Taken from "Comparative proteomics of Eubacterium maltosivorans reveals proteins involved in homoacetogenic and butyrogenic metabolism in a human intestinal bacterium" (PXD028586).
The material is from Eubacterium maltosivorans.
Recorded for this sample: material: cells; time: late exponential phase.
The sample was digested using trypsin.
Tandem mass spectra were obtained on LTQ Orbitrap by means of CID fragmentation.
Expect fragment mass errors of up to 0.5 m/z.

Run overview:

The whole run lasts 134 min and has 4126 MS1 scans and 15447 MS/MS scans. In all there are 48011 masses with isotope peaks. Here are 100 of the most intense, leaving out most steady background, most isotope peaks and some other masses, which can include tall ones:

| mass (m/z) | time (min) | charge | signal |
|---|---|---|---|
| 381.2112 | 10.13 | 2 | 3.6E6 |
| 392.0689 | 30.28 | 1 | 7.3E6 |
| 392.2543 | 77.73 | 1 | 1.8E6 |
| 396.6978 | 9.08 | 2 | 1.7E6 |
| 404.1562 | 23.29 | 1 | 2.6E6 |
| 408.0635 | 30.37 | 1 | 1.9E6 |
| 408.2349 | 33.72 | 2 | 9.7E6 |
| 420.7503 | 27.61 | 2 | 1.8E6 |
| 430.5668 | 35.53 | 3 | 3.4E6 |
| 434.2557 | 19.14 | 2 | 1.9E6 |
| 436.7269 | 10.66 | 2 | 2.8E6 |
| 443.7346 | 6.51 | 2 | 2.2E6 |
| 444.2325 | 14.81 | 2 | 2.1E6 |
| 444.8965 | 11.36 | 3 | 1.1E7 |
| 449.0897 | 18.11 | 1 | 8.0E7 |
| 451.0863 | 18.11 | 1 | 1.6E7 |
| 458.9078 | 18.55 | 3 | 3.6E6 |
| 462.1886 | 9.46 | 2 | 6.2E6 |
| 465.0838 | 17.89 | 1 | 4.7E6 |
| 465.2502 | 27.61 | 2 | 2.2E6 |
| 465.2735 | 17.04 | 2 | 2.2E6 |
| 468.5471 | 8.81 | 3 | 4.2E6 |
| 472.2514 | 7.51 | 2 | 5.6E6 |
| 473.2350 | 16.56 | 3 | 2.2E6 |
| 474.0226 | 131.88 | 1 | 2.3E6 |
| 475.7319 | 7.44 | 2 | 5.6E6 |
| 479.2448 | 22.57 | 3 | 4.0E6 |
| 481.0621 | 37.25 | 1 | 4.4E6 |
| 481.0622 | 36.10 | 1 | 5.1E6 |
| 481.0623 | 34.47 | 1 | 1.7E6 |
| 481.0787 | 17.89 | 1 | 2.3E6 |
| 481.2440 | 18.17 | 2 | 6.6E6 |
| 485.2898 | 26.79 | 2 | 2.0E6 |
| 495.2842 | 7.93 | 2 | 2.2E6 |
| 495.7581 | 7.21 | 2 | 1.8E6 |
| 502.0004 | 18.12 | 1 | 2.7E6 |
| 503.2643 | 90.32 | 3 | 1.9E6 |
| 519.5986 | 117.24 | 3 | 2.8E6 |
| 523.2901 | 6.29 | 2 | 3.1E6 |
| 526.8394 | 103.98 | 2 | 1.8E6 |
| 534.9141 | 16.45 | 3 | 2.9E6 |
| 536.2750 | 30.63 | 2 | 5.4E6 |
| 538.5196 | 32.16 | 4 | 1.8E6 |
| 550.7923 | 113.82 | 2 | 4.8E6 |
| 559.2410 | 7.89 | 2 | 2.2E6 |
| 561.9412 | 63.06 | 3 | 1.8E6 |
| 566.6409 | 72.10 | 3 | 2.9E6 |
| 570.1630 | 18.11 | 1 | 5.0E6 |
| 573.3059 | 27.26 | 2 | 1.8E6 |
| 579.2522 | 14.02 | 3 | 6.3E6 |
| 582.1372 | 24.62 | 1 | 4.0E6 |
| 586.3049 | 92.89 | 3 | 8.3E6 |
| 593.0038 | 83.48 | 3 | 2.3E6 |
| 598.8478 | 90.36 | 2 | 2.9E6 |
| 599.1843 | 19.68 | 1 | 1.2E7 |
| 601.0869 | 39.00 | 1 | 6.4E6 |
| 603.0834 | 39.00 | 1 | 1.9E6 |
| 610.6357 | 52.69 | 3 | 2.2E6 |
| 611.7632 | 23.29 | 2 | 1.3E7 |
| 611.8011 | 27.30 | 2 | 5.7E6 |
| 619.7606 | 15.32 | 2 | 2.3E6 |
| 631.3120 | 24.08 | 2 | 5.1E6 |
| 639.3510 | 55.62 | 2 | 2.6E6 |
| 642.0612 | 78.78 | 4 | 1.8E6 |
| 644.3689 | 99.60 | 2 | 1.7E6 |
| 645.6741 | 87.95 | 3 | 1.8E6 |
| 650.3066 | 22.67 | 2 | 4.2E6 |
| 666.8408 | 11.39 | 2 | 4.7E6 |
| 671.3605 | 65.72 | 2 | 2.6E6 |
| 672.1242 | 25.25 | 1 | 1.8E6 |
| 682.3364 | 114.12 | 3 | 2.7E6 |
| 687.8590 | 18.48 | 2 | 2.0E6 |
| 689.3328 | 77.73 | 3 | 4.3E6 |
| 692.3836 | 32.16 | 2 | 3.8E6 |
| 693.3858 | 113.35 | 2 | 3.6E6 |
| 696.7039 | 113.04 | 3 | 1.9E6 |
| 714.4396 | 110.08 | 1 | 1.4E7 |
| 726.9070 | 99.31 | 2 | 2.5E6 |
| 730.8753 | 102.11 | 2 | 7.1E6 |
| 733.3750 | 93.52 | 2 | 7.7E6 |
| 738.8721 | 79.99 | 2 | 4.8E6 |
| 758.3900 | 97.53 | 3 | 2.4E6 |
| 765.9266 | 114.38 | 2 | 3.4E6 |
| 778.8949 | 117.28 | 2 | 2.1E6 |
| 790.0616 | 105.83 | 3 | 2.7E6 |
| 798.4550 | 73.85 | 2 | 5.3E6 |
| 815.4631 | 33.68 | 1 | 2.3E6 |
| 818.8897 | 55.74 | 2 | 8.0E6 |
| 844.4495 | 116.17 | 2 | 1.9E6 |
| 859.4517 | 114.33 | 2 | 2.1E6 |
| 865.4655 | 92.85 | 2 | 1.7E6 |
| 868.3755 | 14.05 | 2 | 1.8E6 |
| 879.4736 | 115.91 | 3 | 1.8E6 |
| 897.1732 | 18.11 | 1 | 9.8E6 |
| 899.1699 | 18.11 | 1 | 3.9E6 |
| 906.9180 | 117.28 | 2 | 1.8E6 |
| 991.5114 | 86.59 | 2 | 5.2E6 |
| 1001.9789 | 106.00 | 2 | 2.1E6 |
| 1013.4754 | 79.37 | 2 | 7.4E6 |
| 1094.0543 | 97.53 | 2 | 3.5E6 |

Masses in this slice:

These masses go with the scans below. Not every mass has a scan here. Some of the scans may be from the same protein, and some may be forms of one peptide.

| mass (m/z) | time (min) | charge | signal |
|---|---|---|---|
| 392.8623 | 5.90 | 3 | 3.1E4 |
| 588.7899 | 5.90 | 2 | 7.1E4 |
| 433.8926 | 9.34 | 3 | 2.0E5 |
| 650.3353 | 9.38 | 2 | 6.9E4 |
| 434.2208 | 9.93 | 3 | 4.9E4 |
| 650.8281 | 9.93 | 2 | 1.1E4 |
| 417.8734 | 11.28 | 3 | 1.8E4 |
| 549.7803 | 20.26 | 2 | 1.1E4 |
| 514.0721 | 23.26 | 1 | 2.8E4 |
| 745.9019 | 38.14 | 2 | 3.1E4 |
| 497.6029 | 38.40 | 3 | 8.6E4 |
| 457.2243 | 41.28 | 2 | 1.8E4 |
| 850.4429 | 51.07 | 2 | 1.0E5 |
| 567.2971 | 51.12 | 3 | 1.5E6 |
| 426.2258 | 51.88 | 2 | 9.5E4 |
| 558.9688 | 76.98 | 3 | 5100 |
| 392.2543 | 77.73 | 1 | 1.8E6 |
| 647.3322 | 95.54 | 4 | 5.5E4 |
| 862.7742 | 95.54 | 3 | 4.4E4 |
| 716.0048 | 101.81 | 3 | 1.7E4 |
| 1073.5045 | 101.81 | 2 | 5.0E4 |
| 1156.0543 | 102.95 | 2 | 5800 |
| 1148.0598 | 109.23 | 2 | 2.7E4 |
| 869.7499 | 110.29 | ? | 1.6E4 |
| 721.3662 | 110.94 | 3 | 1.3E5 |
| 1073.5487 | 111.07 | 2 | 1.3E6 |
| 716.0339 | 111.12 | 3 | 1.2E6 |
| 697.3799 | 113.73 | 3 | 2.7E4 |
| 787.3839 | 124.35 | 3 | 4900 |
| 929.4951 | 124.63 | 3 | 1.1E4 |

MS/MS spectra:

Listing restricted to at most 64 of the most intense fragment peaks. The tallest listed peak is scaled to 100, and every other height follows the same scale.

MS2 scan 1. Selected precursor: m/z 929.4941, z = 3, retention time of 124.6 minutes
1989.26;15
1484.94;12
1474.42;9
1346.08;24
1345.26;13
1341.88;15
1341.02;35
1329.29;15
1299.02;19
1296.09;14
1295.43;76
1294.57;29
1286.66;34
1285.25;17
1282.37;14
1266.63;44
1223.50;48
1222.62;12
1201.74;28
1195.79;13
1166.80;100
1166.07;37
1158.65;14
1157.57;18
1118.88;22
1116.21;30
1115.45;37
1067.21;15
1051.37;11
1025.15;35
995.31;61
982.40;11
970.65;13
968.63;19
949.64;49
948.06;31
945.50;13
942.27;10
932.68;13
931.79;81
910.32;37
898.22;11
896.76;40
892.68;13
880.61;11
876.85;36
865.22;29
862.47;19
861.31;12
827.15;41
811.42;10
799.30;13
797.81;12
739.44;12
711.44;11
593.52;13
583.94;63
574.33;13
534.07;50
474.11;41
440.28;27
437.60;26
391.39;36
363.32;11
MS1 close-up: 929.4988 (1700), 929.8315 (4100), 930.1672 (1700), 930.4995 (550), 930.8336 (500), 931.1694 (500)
Best candidate: no reliable match

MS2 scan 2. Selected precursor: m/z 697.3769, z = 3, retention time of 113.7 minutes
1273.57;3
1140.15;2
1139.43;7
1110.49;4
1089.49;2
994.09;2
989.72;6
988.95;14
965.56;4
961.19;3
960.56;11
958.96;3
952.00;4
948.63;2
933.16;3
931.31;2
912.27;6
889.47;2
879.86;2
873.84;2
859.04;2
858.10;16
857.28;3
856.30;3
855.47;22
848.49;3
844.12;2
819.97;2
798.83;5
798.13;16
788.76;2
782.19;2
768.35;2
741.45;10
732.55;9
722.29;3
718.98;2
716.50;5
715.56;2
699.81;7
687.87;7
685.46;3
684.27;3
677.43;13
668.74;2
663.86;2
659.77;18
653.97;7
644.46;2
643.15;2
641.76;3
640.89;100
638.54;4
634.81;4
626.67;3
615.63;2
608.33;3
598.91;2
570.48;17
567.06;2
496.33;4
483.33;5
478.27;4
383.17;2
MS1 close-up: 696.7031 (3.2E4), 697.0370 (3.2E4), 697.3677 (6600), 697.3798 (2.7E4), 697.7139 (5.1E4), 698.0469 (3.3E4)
Best candidate: LGPLDIQTIC(+71.04)PSHGLIWR
Confidence in the match: confident, 99%
Source protein: FprA family A-type flavoprotein (CPZ25_007960, A0A4P9C991)
Explained peaks:
478.27: b5-18
496.33: b5
570.48: y9^2+
640.89: y16^3+
659.77: y17^3+
677.43: y11^2+
732.55: y12-18^2+
741.45: y12^2+
798.13: y13^2+
855.47: y14^2+
912.27: y15^2+
960.56: y16^2+
965.56: y8
988.95: y17^2+

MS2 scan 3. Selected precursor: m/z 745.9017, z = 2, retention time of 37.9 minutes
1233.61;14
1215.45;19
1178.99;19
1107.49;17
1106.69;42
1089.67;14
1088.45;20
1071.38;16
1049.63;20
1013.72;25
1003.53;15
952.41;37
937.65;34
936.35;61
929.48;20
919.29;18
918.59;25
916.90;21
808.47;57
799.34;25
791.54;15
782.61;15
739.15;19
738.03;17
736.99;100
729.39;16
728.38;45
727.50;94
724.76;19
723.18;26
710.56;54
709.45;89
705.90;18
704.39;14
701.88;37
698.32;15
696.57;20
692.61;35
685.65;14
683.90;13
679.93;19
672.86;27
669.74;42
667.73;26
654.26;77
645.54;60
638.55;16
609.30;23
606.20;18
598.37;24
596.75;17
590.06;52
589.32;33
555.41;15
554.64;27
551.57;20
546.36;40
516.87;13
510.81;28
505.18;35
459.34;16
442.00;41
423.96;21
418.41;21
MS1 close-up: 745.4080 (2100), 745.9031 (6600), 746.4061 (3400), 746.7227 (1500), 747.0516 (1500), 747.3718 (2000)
Best candidate: AIEAGIQVYNREK
Confidence in the match: confident, 99%
Source protein: Carbon monoxide dehydrogenase (CPZ25_018700, A0A4P9CCA5)
Explained peaks:
546.36: y4
589.32: y10^2+
709.45: y5
736.99: prec-18^2+
782.61: b8
808.47: y6
936.35: y7
1049.63: y8
1106.69: y9
1107.49: y9 iso1

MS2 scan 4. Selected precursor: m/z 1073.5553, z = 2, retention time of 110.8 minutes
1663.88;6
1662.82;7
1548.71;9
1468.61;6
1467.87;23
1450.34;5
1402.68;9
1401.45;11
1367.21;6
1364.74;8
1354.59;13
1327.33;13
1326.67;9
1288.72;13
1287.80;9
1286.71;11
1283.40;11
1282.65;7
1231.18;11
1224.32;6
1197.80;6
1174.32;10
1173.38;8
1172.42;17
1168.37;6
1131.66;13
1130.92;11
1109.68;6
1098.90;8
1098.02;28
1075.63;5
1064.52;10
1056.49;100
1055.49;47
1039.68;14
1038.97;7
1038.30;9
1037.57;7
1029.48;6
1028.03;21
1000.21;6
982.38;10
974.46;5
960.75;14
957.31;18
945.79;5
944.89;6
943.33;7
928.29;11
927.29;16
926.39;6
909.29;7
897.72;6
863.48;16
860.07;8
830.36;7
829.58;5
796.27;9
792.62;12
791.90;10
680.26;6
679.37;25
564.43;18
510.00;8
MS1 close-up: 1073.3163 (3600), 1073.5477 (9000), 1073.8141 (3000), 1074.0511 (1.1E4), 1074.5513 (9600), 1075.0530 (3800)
Best candidate: LLQENFDNVPLALDTANMK
Confidence in the match: confident, 98%
Source protein: Carbon monoxide dehydrogenase (CPZ25_018700, A0A4P9CCA5)
Explained peaks:
564.43: y5
679.37: y6
680.26: y6 iso1
792.62: y7
863.48: y8
957.31: b8-17
960.75: y17^2+
974.46: b8
1055.49: b9-18
1056.49: b9-17 or y10-17
1064.52: prec-18^2+
1286.71: y12
1287.80: y12 iso1
1354.59: b12
1467.87: b13
1548.71: y14
1662.82: y15
1663.88: y15 iso1

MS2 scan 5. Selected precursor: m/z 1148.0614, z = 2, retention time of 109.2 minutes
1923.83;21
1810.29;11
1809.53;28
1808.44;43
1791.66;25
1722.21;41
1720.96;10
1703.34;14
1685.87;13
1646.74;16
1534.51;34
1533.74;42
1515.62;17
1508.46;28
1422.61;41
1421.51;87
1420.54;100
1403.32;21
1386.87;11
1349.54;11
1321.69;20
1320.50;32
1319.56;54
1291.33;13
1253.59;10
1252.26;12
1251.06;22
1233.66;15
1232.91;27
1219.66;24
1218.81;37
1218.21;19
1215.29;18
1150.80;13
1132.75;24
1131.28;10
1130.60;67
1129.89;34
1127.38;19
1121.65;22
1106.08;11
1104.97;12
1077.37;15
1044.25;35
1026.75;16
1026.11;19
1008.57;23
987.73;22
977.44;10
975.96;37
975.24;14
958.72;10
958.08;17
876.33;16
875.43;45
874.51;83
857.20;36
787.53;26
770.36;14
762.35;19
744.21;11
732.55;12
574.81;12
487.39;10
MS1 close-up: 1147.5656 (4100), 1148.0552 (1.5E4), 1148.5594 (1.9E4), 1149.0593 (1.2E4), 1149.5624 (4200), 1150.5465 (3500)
Best candidate: MITDMGLLTTC(+71.04)GLSNVSN(+0.98)GAPK
Confidence in the match: probable, 95%
Source protein: Carbon monoxide dehydrogenase (CPZ25_018700, A0A4P9CCA5)
Explained peaks:
487.39: y5
744.21: b7-18
762.35: b7
770.36: y8-17
787.53: y8
874.51: y9
975.96: y19^2+
1026.11: y20^2+
1044.25: y11
1077.37: b10
1218.81: y12
1219.66: y12 iso1
1319.56: y13
1320.50: y13 iso1
1420.54: y14
1421.51: y14 iso1
1508.46: b14
1515.62: y15-18
1533.74: y15
1646.74: y16
1685.87: y17-18
1791.66: b17-17
1923.83: b18

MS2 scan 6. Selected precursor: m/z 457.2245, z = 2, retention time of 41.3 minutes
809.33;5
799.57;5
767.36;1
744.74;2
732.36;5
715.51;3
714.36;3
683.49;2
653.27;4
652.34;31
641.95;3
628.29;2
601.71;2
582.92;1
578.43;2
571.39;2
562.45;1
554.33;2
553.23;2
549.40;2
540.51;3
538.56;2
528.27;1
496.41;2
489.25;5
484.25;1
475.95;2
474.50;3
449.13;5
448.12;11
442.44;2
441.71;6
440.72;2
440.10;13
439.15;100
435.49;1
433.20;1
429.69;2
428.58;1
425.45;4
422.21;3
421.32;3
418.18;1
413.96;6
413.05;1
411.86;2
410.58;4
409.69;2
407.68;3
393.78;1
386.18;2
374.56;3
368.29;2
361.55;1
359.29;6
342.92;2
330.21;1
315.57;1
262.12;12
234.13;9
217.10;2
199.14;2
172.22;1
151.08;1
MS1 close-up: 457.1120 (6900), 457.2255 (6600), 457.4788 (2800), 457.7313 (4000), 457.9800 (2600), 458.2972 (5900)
Best candidate: NFYNIDK
Confidence in the match: probable, 95%
Source protein: FprA family A-type flavoprotein (CPZ25_007960, A0A4P9C991)
Explained peaks:
234.13: a2
262.12: y2 or b2
448.12: prec-18^2+
489.25: y4
652.34: y5
653.27: y5 iso1

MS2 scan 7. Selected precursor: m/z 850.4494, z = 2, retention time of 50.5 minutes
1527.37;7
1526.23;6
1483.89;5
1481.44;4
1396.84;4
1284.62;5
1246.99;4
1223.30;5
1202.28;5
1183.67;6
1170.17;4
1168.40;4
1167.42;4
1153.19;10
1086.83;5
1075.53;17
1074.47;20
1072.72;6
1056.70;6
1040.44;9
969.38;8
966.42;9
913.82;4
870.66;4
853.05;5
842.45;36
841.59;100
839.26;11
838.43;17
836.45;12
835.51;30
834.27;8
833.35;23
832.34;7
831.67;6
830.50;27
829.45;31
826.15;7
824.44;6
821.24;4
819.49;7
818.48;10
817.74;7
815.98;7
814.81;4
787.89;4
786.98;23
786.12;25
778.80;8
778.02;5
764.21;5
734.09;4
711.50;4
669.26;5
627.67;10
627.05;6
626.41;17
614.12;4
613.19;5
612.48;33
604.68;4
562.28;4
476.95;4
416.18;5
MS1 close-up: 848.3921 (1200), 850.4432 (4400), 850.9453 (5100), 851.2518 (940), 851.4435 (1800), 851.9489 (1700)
Best candidate: EAFETRNPEPILQR
Confidence in the match: probable, 90%
Source protein: Carbon monoxide dehydrogenase (CPZ25_018700, A0A4P9CCA5)
Explained peaks:
416.18: y3
612.48: y10^2+
626.41: y5
786.12: y13^2+
835.51: y7-17
836.45: y7-17 iso1
841.59: prec-18^2+
966.42: y8
1074.47: b9
1075.53: b9 iso1
1284.62: b11

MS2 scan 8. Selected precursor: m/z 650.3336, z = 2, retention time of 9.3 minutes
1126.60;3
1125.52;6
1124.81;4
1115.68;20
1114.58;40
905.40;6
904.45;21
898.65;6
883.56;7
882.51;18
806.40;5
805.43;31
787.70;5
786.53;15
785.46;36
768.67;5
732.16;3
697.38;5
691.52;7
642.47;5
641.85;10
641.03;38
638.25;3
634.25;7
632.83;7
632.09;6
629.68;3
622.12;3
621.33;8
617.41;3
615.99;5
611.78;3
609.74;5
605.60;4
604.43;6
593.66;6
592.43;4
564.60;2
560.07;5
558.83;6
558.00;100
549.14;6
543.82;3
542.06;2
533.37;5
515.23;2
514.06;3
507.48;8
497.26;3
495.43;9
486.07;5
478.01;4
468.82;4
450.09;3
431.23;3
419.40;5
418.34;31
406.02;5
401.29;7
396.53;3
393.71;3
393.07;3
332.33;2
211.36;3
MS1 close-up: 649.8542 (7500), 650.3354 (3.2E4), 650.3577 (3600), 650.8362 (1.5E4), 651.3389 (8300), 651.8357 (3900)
Best candidate: GKPLVNSADAGDR
Confidence in the match: confident, 99%
Source protein: Carbon monoxide dehydrogenase (CPZ25_018700, A0A4P9CCA5)
Explained peaks:
401.29: y4-17
418.34: y4
419.40: y4 iso1
495.43: b5
533.37: y5
558.00: y11^2+
592.43: b6-17
604.43: y6
641.03: prec-18^2+
805.43: y8
806.40: y8 iso1
882.51: b9
883.56: b9 iso1
904.45: y9
905.40: y9 iso1
1114.58: y11
1115.68: y11 iso1

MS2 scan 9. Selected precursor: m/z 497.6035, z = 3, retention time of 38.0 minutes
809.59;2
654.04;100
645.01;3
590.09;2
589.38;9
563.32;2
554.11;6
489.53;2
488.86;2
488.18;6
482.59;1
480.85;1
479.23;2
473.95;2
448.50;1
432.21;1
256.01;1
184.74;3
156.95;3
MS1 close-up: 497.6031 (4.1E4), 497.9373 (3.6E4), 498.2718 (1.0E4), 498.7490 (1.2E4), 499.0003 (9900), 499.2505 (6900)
Best candidate: AIEAGIQVYNREK
Confidence in the match: probable, 90%
Source protein: Carbon monoxide dehydrogenase (CPZ25_018700, A0A4P9CCA5)
Explained peaks:
432.21: y3
554.11: y9^2+
589.38: y10^2+
645.01: y11-18^2+
654.04: y11^2+

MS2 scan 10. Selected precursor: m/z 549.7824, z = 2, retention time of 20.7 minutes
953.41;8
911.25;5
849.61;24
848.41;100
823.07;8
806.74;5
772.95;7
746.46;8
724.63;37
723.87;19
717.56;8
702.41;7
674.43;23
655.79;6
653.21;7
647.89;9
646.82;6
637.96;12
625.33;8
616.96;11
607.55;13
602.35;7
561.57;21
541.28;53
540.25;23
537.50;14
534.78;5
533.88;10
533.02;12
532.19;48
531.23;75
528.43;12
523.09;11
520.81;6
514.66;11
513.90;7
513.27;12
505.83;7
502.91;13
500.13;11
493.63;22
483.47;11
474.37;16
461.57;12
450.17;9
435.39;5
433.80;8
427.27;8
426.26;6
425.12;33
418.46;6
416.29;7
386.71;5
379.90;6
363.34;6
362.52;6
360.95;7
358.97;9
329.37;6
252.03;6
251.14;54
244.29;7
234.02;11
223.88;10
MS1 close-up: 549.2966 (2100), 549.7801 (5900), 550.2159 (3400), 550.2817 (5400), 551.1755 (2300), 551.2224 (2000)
Best candidate: IHC(+71.04)ISPAMR
Confidence in the match: confident, 99%
Source protein: Carbon monoxide dehydrogenase (CPZ25_018700, A0A4P9CCA5)
Explained peaks:
251.14: b2
425.12: b3
426.26: b3 iso1
474.37: y4
625.33: b5
674.43: y6
848.41: y7

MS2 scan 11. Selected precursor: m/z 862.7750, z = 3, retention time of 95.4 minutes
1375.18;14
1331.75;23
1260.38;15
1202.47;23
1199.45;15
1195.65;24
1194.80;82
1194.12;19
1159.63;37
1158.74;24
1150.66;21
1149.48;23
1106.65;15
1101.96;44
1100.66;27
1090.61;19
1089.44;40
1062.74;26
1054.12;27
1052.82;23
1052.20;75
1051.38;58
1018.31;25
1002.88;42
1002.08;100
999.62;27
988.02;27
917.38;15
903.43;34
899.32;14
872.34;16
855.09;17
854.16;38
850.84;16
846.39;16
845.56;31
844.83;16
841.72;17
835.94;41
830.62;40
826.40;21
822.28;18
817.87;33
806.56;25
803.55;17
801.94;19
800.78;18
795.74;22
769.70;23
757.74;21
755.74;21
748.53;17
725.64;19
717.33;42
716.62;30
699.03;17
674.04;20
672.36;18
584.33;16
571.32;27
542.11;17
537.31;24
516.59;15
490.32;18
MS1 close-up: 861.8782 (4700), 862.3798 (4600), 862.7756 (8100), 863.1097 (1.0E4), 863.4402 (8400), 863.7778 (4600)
Best candidate: AKADVVGDMVNVQGLADAEDEAKLK
Confidence in the match: confident, 99%
Source protein: FprA family A-type flavoprotein (CPZ25_007960, A0A4P9C991)
Explained peaks:
571.32: y5-17
584.33: b6
800.78: y15^2+
850.84: y16^2+
903.43: y8
1002.08: y19^2+
1018.31: y9
1051.38: y20^2+
1089.44: y10
1090.61: y10 iso1
1158.74: y22^2+
1194.12: y23^2+
1199.45: b12
1202.47: y11

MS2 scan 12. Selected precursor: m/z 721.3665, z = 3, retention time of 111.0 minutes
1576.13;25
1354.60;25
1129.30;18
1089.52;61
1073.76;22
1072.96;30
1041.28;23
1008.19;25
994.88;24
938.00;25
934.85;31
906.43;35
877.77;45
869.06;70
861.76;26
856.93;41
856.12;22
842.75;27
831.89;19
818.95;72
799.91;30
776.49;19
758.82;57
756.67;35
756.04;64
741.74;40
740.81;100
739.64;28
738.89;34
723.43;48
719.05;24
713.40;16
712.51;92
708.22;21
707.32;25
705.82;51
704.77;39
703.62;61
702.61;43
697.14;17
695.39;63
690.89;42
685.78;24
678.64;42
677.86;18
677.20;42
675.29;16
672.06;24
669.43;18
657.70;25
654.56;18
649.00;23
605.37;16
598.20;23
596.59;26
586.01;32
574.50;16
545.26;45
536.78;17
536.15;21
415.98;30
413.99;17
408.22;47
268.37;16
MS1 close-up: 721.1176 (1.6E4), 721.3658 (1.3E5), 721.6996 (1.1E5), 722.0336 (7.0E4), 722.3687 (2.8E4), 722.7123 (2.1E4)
Best candidate: LLQENFDNVPLALDTANM(+15.99)K
Confidence in the match: probable, 90%
Source protein: Carbon monoxide dehydrogenase (CPZ25_018700, A0A4P9CCA5)
Explained peaks:
408.22: y3
545.26: y10^2+
586.01: b10^2+
598.20: b5
677.86: b12^2+
695.39: y6
842.75: b15^2+
869.06: b16-18^2+
877.77: b16^2+
934.85: b17^2+
1089.52: y10
1354.60: b12

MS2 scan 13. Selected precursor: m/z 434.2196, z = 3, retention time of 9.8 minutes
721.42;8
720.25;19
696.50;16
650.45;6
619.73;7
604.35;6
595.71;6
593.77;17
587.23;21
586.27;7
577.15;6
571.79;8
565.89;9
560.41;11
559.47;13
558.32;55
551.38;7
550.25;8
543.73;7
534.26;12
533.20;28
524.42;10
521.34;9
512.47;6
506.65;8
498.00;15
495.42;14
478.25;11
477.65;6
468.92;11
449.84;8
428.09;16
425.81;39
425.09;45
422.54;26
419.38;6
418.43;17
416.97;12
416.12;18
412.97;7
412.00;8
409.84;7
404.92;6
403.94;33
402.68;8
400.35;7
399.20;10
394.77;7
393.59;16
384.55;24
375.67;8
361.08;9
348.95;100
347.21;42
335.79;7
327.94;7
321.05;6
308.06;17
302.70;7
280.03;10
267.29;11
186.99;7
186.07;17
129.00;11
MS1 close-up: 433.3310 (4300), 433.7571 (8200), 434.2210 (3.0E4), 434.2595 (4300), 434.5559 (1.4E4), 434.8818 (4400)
Compared with scan 8, the neutral mass is about 0.98 Da heavier. Recurring here: that scan's b5, y4, y5, y6 and y11^2+.
Best candidate: GKPLVN(+0.98)SADAGDR
Confidence in the match: probable, 90%
Source protein: Carbon monoxide dehydrogenase (CPZ25_018700, A0A4P9CCA5)
Explained peaks:
186.07: b2
267.29: y5^2+
302.70: y6^2+
347.21: y3
348.95: b7^2+
403.94: y8^2+
418.43: y4
419.38: y4 iso1
468.92: b10-18^2+
495.42: b5
506.65: b11^2+
533.20: y5
534.26: y5 iso1
558.32: y11^2+
604.35: y6

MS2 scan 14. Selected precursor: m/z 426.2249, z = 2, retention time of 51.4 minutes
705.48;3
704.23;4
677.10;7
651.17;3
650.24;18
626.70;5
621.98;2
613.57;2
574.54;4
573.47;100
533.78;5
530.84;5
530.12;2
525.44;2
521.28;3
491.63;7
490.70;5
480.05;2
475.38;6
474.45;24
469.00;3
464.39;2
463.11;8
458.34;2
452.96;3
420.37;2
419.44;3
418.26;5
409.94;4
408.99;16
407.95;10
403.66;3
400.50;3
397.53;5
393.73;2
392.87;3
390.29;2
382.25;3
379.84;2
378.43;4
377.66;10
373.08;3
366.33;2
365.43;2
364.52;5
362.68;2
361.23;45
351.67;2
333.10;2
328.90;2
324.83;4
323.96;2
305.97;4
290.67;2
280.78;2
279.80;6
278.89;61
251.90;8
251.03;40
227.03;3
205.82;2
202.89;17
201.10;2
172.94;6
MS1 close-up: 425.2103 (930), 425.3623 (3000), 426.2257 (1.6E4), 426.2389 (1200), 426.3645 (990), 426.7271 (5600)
Best candidate: FMVIGER
Confidence in the match: probable, 95%
Source protein: Carbon monoxide dehydrogenase (CPZ25_018700, A0A4P9CCA5)
Explained peaks:
251.03: a2
361.23: y3
474.45: y4
475.38: y4 iso1
573.47: y5
574.54: y5 iso1

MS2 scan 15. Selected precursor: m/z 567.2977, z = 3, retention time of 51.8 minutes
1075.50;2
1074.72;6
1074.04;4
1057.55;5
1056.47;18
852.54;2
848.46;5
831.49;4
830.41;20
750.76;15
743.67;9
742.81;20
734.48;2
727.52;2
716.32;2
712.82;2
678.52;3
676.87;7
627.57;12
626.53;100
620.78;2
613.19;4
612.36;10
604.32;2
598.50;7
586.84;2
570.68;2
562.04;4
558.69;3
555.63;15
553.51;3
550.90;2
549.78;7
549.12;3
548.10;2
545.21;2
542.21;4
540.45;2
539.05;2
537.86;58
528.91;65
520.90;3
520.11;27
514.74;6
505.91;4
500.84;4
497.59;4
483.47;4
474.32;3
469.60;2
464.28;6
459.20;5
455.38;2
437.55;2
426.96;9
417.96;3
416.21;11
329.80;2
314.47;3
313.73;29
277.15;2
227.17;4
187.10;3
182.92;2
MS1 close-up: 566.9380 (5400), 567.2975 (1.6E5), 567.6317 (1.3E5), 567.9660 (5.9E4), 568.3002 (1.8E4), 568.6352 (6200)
The same neutral mass as scan 7, in a different charge state. The peaks in common include that scan's b9, y3, y5 and y10^2+.
Best candidate: EAFETRNPEPILQR
Confidence in the match: confident, 99%
Source protein: Carbon monoxide dehydrogenase (CPZ25_018700, A0A4P9CCA5)
Explained peaks:
313.73: y5^2+
416.21: y3
426.96: y7^2+
459.20: b4-18
528.91: b9-18^2+
537.86: b9^2+
562.04: y9^2+
612.36: y10^2+
626.53: y5
627.57: y5 iso1
676.87: y11^2+
750.76: y12^2+
830.41: b7-18
831.49: b7-18 iso1
848.46: b7
852.54: y7
1056.47: b9-18
1074.72: b9

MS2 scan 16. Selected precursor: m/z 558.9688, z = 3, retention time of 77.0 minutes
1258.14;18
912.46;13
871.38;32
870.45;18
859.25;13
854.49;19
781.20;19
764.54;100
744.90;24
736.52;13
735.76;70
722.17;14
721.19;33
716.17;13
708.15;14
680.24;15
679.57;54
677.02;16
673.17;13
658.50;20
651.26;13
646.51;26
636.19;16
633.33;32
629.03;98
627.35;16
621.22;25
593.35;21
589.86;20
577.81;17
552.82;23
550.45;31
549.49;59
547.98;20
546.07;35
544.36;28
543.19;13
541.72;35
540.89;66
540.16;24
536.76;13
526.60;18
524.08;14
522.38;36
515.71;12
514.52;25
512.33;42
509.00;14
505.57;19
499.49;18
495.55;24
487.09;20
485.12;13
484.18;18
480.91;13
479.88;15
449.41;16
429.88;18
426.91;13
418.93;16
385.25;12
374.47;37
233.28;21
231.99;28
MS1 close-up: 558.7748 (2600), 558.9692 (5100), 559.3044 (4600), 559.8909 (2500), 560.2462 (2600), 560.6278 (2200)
Best candidate: FGLTPISTPEEDLKK
Confidence in the match: confident, 98%
Source protein: Hydroxylamine reductase (hcp, A0A4V1GLL1)
Explained peaks:
429.88: y7^2+
522.38: b10^2+
524.08: y9^2+
577.81: b11-18^2+
629.03: y11^2+
679.57: y12^2+
735.76: y13^2+
764.54: y14^2+

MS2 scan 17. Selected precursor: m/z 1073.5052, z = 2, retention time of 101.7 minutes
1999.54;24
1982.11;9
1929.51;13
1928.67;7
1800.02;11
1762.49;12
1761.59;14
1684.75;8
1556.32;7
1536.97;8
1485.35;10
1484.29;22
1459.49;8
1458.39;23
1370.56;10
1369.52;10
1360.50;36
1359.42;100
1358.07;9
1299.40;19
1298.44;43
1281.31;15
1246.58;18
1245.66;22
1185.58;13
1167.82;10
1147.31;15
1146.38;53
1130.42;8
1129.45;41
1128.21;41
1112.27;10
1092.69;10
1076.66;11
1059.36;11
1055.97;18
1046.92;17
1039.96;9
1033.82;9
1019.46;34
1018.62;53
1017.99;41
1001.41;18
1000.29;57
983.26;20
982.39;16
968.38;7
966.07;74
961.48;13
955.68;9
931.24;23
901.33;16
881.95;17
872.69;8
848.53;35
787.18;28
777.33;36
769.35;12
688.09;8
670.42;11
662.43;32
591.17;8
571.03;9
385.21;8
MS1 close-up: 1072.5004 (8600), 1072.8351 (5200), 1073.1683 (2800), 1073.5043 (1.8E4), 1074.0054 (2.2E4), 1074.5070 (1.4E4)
Best candidate: ADVVGDMVNVQGLADAEDEAK
Confidence in the match: confident, 99%
Source protein: FprA family A-type flavoprotein (CPZ25_007960, A0A4P9C991)
Explained peaks:
385.21: b4
591.17: y5
662.43: y6
688.09: b7
769.35: b8-18
777.33: y7
787.18: b8
848.53: y8
901.33: b9
931.24: y18^2+
961.48: y9
982.39: b10-18
983.26: b10-17
1000.29: b10
1001.41: b10 iso1
1018.62: y10
1019.46: y10 iso1
1128.21: b11
1146.38: y11
1147.31: y11 iso1
1185.58: b12
1245.66: y12
1246.58: y12 iso1
1281.31: b13-17
1298.44: b13
1299.40: b13 iso1
1359.42: y13
1360.50: y13 iso1
1369.52: b14
1370.56: b14 iso1
1458.39: y14
1459.49: y14 iso1
1484.29: b15
1485.35: b15 iso1
1684.75: b17
1761.59: y17
1762.49: y17 iso1
1928.67: b19
1999.54: b20

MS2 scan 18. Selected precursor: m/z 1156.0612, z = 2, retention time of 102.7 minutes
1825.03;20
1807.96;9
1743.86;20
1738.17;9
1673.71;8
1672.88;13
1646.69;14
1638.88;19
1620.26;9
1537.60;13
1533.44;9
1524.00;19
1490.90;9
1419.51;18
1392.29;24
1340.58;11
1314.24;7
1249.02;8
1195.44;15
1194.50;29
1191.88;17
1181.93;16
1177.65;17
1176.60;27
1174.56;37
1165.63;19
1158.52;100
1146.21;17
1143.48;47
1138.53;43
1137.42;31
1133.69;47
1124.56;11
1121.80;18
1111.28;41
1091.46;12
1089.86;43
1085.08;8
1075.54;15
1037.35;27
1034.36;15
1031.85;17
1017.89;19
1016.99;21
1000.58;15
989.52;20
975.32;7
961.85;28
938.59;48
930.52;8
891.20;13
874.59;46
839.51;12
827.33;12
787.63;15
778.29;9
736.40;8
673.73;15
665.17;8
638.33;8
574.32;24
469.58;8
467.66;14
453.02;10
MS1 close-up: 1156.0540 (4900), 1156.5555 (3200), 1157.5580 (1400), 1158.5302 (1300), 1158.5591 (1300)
Best candidate: M(+15.99)ITDMGLLTTC(+71.04)GLSNVSN(+0.98)GAPK
Confidence in the match: possible, 45%
Other contenders: MITDM(+15.99)GLLTTC(+71.04)GLSNVSN(+0.98)GAPK [unlikely, 25%]
The peaks do not settle the modification site.
Source protein: Carbon monoxide dehydrogenase (CPZ25_018700, A0A4P9CCA5), if the peptide is right
Explained peaks, taking the likeliest candidate:
469.58: y5-18
574.32: y6
665.17: b6
778.29: b7
787.63: y8
874.59: y9
1075.54: b10-18
1638.88: b15
1738.17: b16
1807.96: b17-17
1825.03: b17

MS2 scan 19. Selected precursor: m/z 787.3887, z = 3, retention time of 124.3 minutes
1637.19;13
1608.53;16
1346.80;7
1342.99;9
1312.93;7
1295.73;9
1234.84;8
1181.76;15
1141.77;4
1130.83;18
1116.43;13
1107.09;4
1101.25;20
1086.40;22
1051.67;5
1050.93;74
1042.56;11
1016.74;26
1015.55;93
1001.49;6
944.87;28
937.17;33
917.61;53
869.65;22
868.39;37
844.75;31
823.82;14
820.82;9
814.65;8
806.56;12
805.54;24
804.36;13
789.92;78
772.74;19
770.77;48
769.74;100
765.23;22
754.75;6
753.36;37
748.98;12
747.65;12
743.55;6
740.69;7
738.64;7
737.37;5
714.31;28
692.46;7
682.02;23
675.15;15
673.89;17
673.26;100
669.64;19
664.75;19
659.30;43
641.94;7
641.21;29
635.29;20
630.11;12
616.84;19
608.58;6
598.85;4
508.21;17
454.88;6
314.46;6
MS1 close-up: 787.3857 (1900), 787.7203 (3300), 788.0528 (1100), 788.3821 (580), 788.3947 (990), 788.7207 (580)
Best candidate: GMEHGM(+15.99)EPTDMLFDPLALVIK
Confidence in the match: likely, 65%
Other contenders: GM(+15.99)EHGMEPTDMLFDPLALVIK [unlikely, 25%]; GMEHGMEPTDM(+15.99)LFDPLALVIK [unlikely, 5%]
The peaks do not settle the modification site.
Source protein: Carbon monoxide dehydrogenase (CPZ25_018700, A0A4P9CCA5)
Explained peaks, taking the likeliest candidate:
508.21: y9^2+
616.84: b11^2+
630.11: y11^2+
659.30: b6
673.26: b12^2+
753.36: y7
804.36: b14^2+
868.39: y8
1001.49: b18^2+
1015.55: y9
1016.74: y9 iso1
1050.93: b19^2+
1086.40: y19^2+
1101.25: b10

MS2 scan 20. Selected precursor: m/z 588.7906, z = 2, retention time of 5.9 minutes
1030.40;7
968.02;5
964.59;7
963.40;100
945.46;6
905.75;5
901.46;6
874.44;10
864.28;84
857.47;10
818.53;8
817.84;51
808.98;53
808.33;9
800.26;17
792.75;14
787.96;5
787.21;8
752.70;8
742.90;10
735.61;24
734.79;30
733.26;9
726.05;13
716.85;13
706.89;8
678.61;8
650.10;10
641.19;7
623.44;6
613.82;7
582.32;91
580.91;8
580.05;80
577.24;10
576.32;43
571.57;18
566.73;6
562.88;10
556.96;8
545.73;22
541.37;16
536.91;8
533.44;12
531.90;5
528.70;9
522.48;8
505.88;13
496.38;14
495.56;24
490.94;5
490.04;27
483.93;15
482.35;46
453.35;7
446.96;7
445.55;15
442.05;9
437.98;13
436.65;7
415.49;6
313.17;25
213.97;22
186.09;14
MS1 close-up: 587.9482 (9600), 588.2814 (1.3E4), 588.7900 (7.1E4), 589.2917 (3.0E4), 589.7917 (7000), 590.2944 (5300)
Best candidate: NVVESDEKEK
Confidence in the match: confident, 99%
Source protein: 3-dehydroquinate synthase (aroB, A0A4P9CDT7)
Explained peaks:
186.09: a2
213.97: b2
313.17: b3
442.05: b4
482.35: y8^2+
531.90: y9^2+
533.44: y4
580.05: prec-18^2+
864.28: y7
901.46: b8
945.46: y8-18
963.40: y8
964.59: y8 iso1
1030.40: b9

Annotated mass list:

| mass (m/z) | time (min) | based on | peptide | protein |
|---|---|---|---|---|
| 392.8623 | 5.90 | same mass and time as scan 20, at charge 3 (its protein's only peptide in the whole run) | NVVESDEKEK | aroB (rests on one peptide) |
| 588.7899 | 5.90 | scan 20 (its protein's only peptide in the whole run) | NVVESDEKEK | aroB (rests on one peptide) |
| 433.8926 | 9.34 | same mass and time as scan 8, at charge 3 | GKPLVNSADAGDR | Carbon monoxide dehydrogenase (A0A4P9CCA5) |
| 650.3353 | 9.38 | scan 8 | GKPLVNSADAGDR | Carbon monoxide dehydrogenase (A0A4P9CCA5) |
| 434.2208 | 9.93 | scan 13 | GKPLVN(+0.98)SADAGDR | Carbon monoxide dehydrogenase (A0A4P9CCA5) |
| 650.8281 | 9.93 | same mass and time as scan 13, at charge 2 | GKPLVN(+0.98)SADAGDR | Carbon monoxide dehydrogenase (A0A4P9CCA5) |
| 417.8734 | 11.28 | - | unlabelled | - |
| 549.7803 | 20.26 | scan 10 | IHC(+71.04)ISPAMR | Carbon monoxide dehydrogenase (A0A4P9CCA5) |
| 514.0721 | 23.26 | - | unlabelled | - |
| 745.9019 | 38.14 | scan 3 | AIEAGIQVYNREK | Carbon monoxide dehydrogenase (A0A4P9CCA5) |
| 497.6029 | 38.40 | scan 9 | AIEAGIQVYNREK | Carbon monoxide dehydrogenase (A0A4P9CCA5) |
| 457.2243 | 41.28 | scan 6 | NFYNIDK | FprA family A-type flavoprotein (A0A4P9C991) |
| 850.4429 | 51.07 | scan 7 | EAFETRNPEPILQR | Carbon monoxide dehydrogenase (A0A4P9CCA5) |
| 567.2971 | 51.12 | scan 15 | EAFETRNPEPILQR | Carbon monoxide dehydrogenase (A0A4P9CCA5) |
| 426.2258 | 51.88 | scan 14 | FMVIGER | Carbon monoxide dehydrogenase (A0A4P9CCA5) |
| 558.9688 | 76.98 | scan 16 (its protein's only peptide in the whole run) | FGLTPISTPEEDLKK | hcp (rests on one peptide) |
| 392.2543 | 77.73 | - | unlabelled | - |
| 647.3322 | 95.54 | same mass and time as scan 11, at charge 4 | AKADVVGDMVNVQGLADAEDEAKLK | FprA family A-type flavoprotein (A0A4P9C991) |
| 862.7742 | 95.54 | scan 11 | AKADVVGDMVNVQGLADAEDEAKLK | FprA family A-type flavoprotein (A0A4P9C991) |
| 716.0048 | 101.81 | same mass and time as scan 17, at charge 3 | ADVVGDMVNVQGLADAEDEAK | FprA family A-type flavoprotein (A0A4P9C991) |
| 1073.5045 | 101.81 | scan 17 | ADVVGDMVNVQGLADAEDEAK | FprA family A-type flavoprotein (A0A4P9C991) |
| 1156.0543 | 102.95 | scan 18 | M(+15.99)ITDMGLLTTC(+71.04)GLSNVSN(+0.98)GAPK (only a guess) | Carbon monoxide dehydrogenase (A0A4P9CCA5), if the peptide is right |
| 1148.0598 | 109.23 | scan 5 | MITDMGLLTTC(+71.04)GLSNVSN(+0.98)GAPK | Carbon monoxide dehydrogenase (A0A4P9CCA5) |
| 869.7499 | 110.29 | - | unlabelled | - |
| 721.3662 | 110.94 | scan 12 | LLQENFDNVPLALDTANM(+15.99)K | Carbon monoxide dehydrogenase (A0A4P9CCA5) |
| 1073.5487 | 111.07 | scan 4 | LLQENFDNVPLALDTANMK | Carbon monoxide dehydrogenase (A0A4P9CCA5) |
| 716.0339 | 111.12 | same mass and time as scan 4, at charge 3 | LLQENFDNVPLALDTANMK | Carbon monoxide dehydrogenase (A0A4P9CCA5) |
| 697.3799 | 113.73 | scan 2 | LGPLDIQTIC(+71.04)PSHGLIWR | FprA family A-type flavoprotein (A0A4P9C991) |
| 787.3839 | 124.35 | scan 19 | GMEHGM(+15.99)EPTDMLFDPLALVIK (site uncertain) | Carbon monoxide dehydrogenase (A0A4P9CCA5) |
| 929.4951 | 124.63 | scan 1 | unlabelled | - |

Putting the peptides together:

- Scans 2, 6, 11 and 17: 4 peptides of FprA family A-type flavoprotein (CPZ25_007960, A0A4P9C991). These scans cover residues 113-119, 213-230 and 360-384 of its 395 residues.
- Scans 3, 4, 5, 7, 8, 9, 10, 12, 13, 14, 15 and 19: 8 peptides of Carbon monoxide dehydrogenase (CPZ25_018700, A0A4P9CCA5). These scans cover residues 4-33, 66-110, 151-171 and 186-207 of its 261 residues. Scan 18 may belong here too.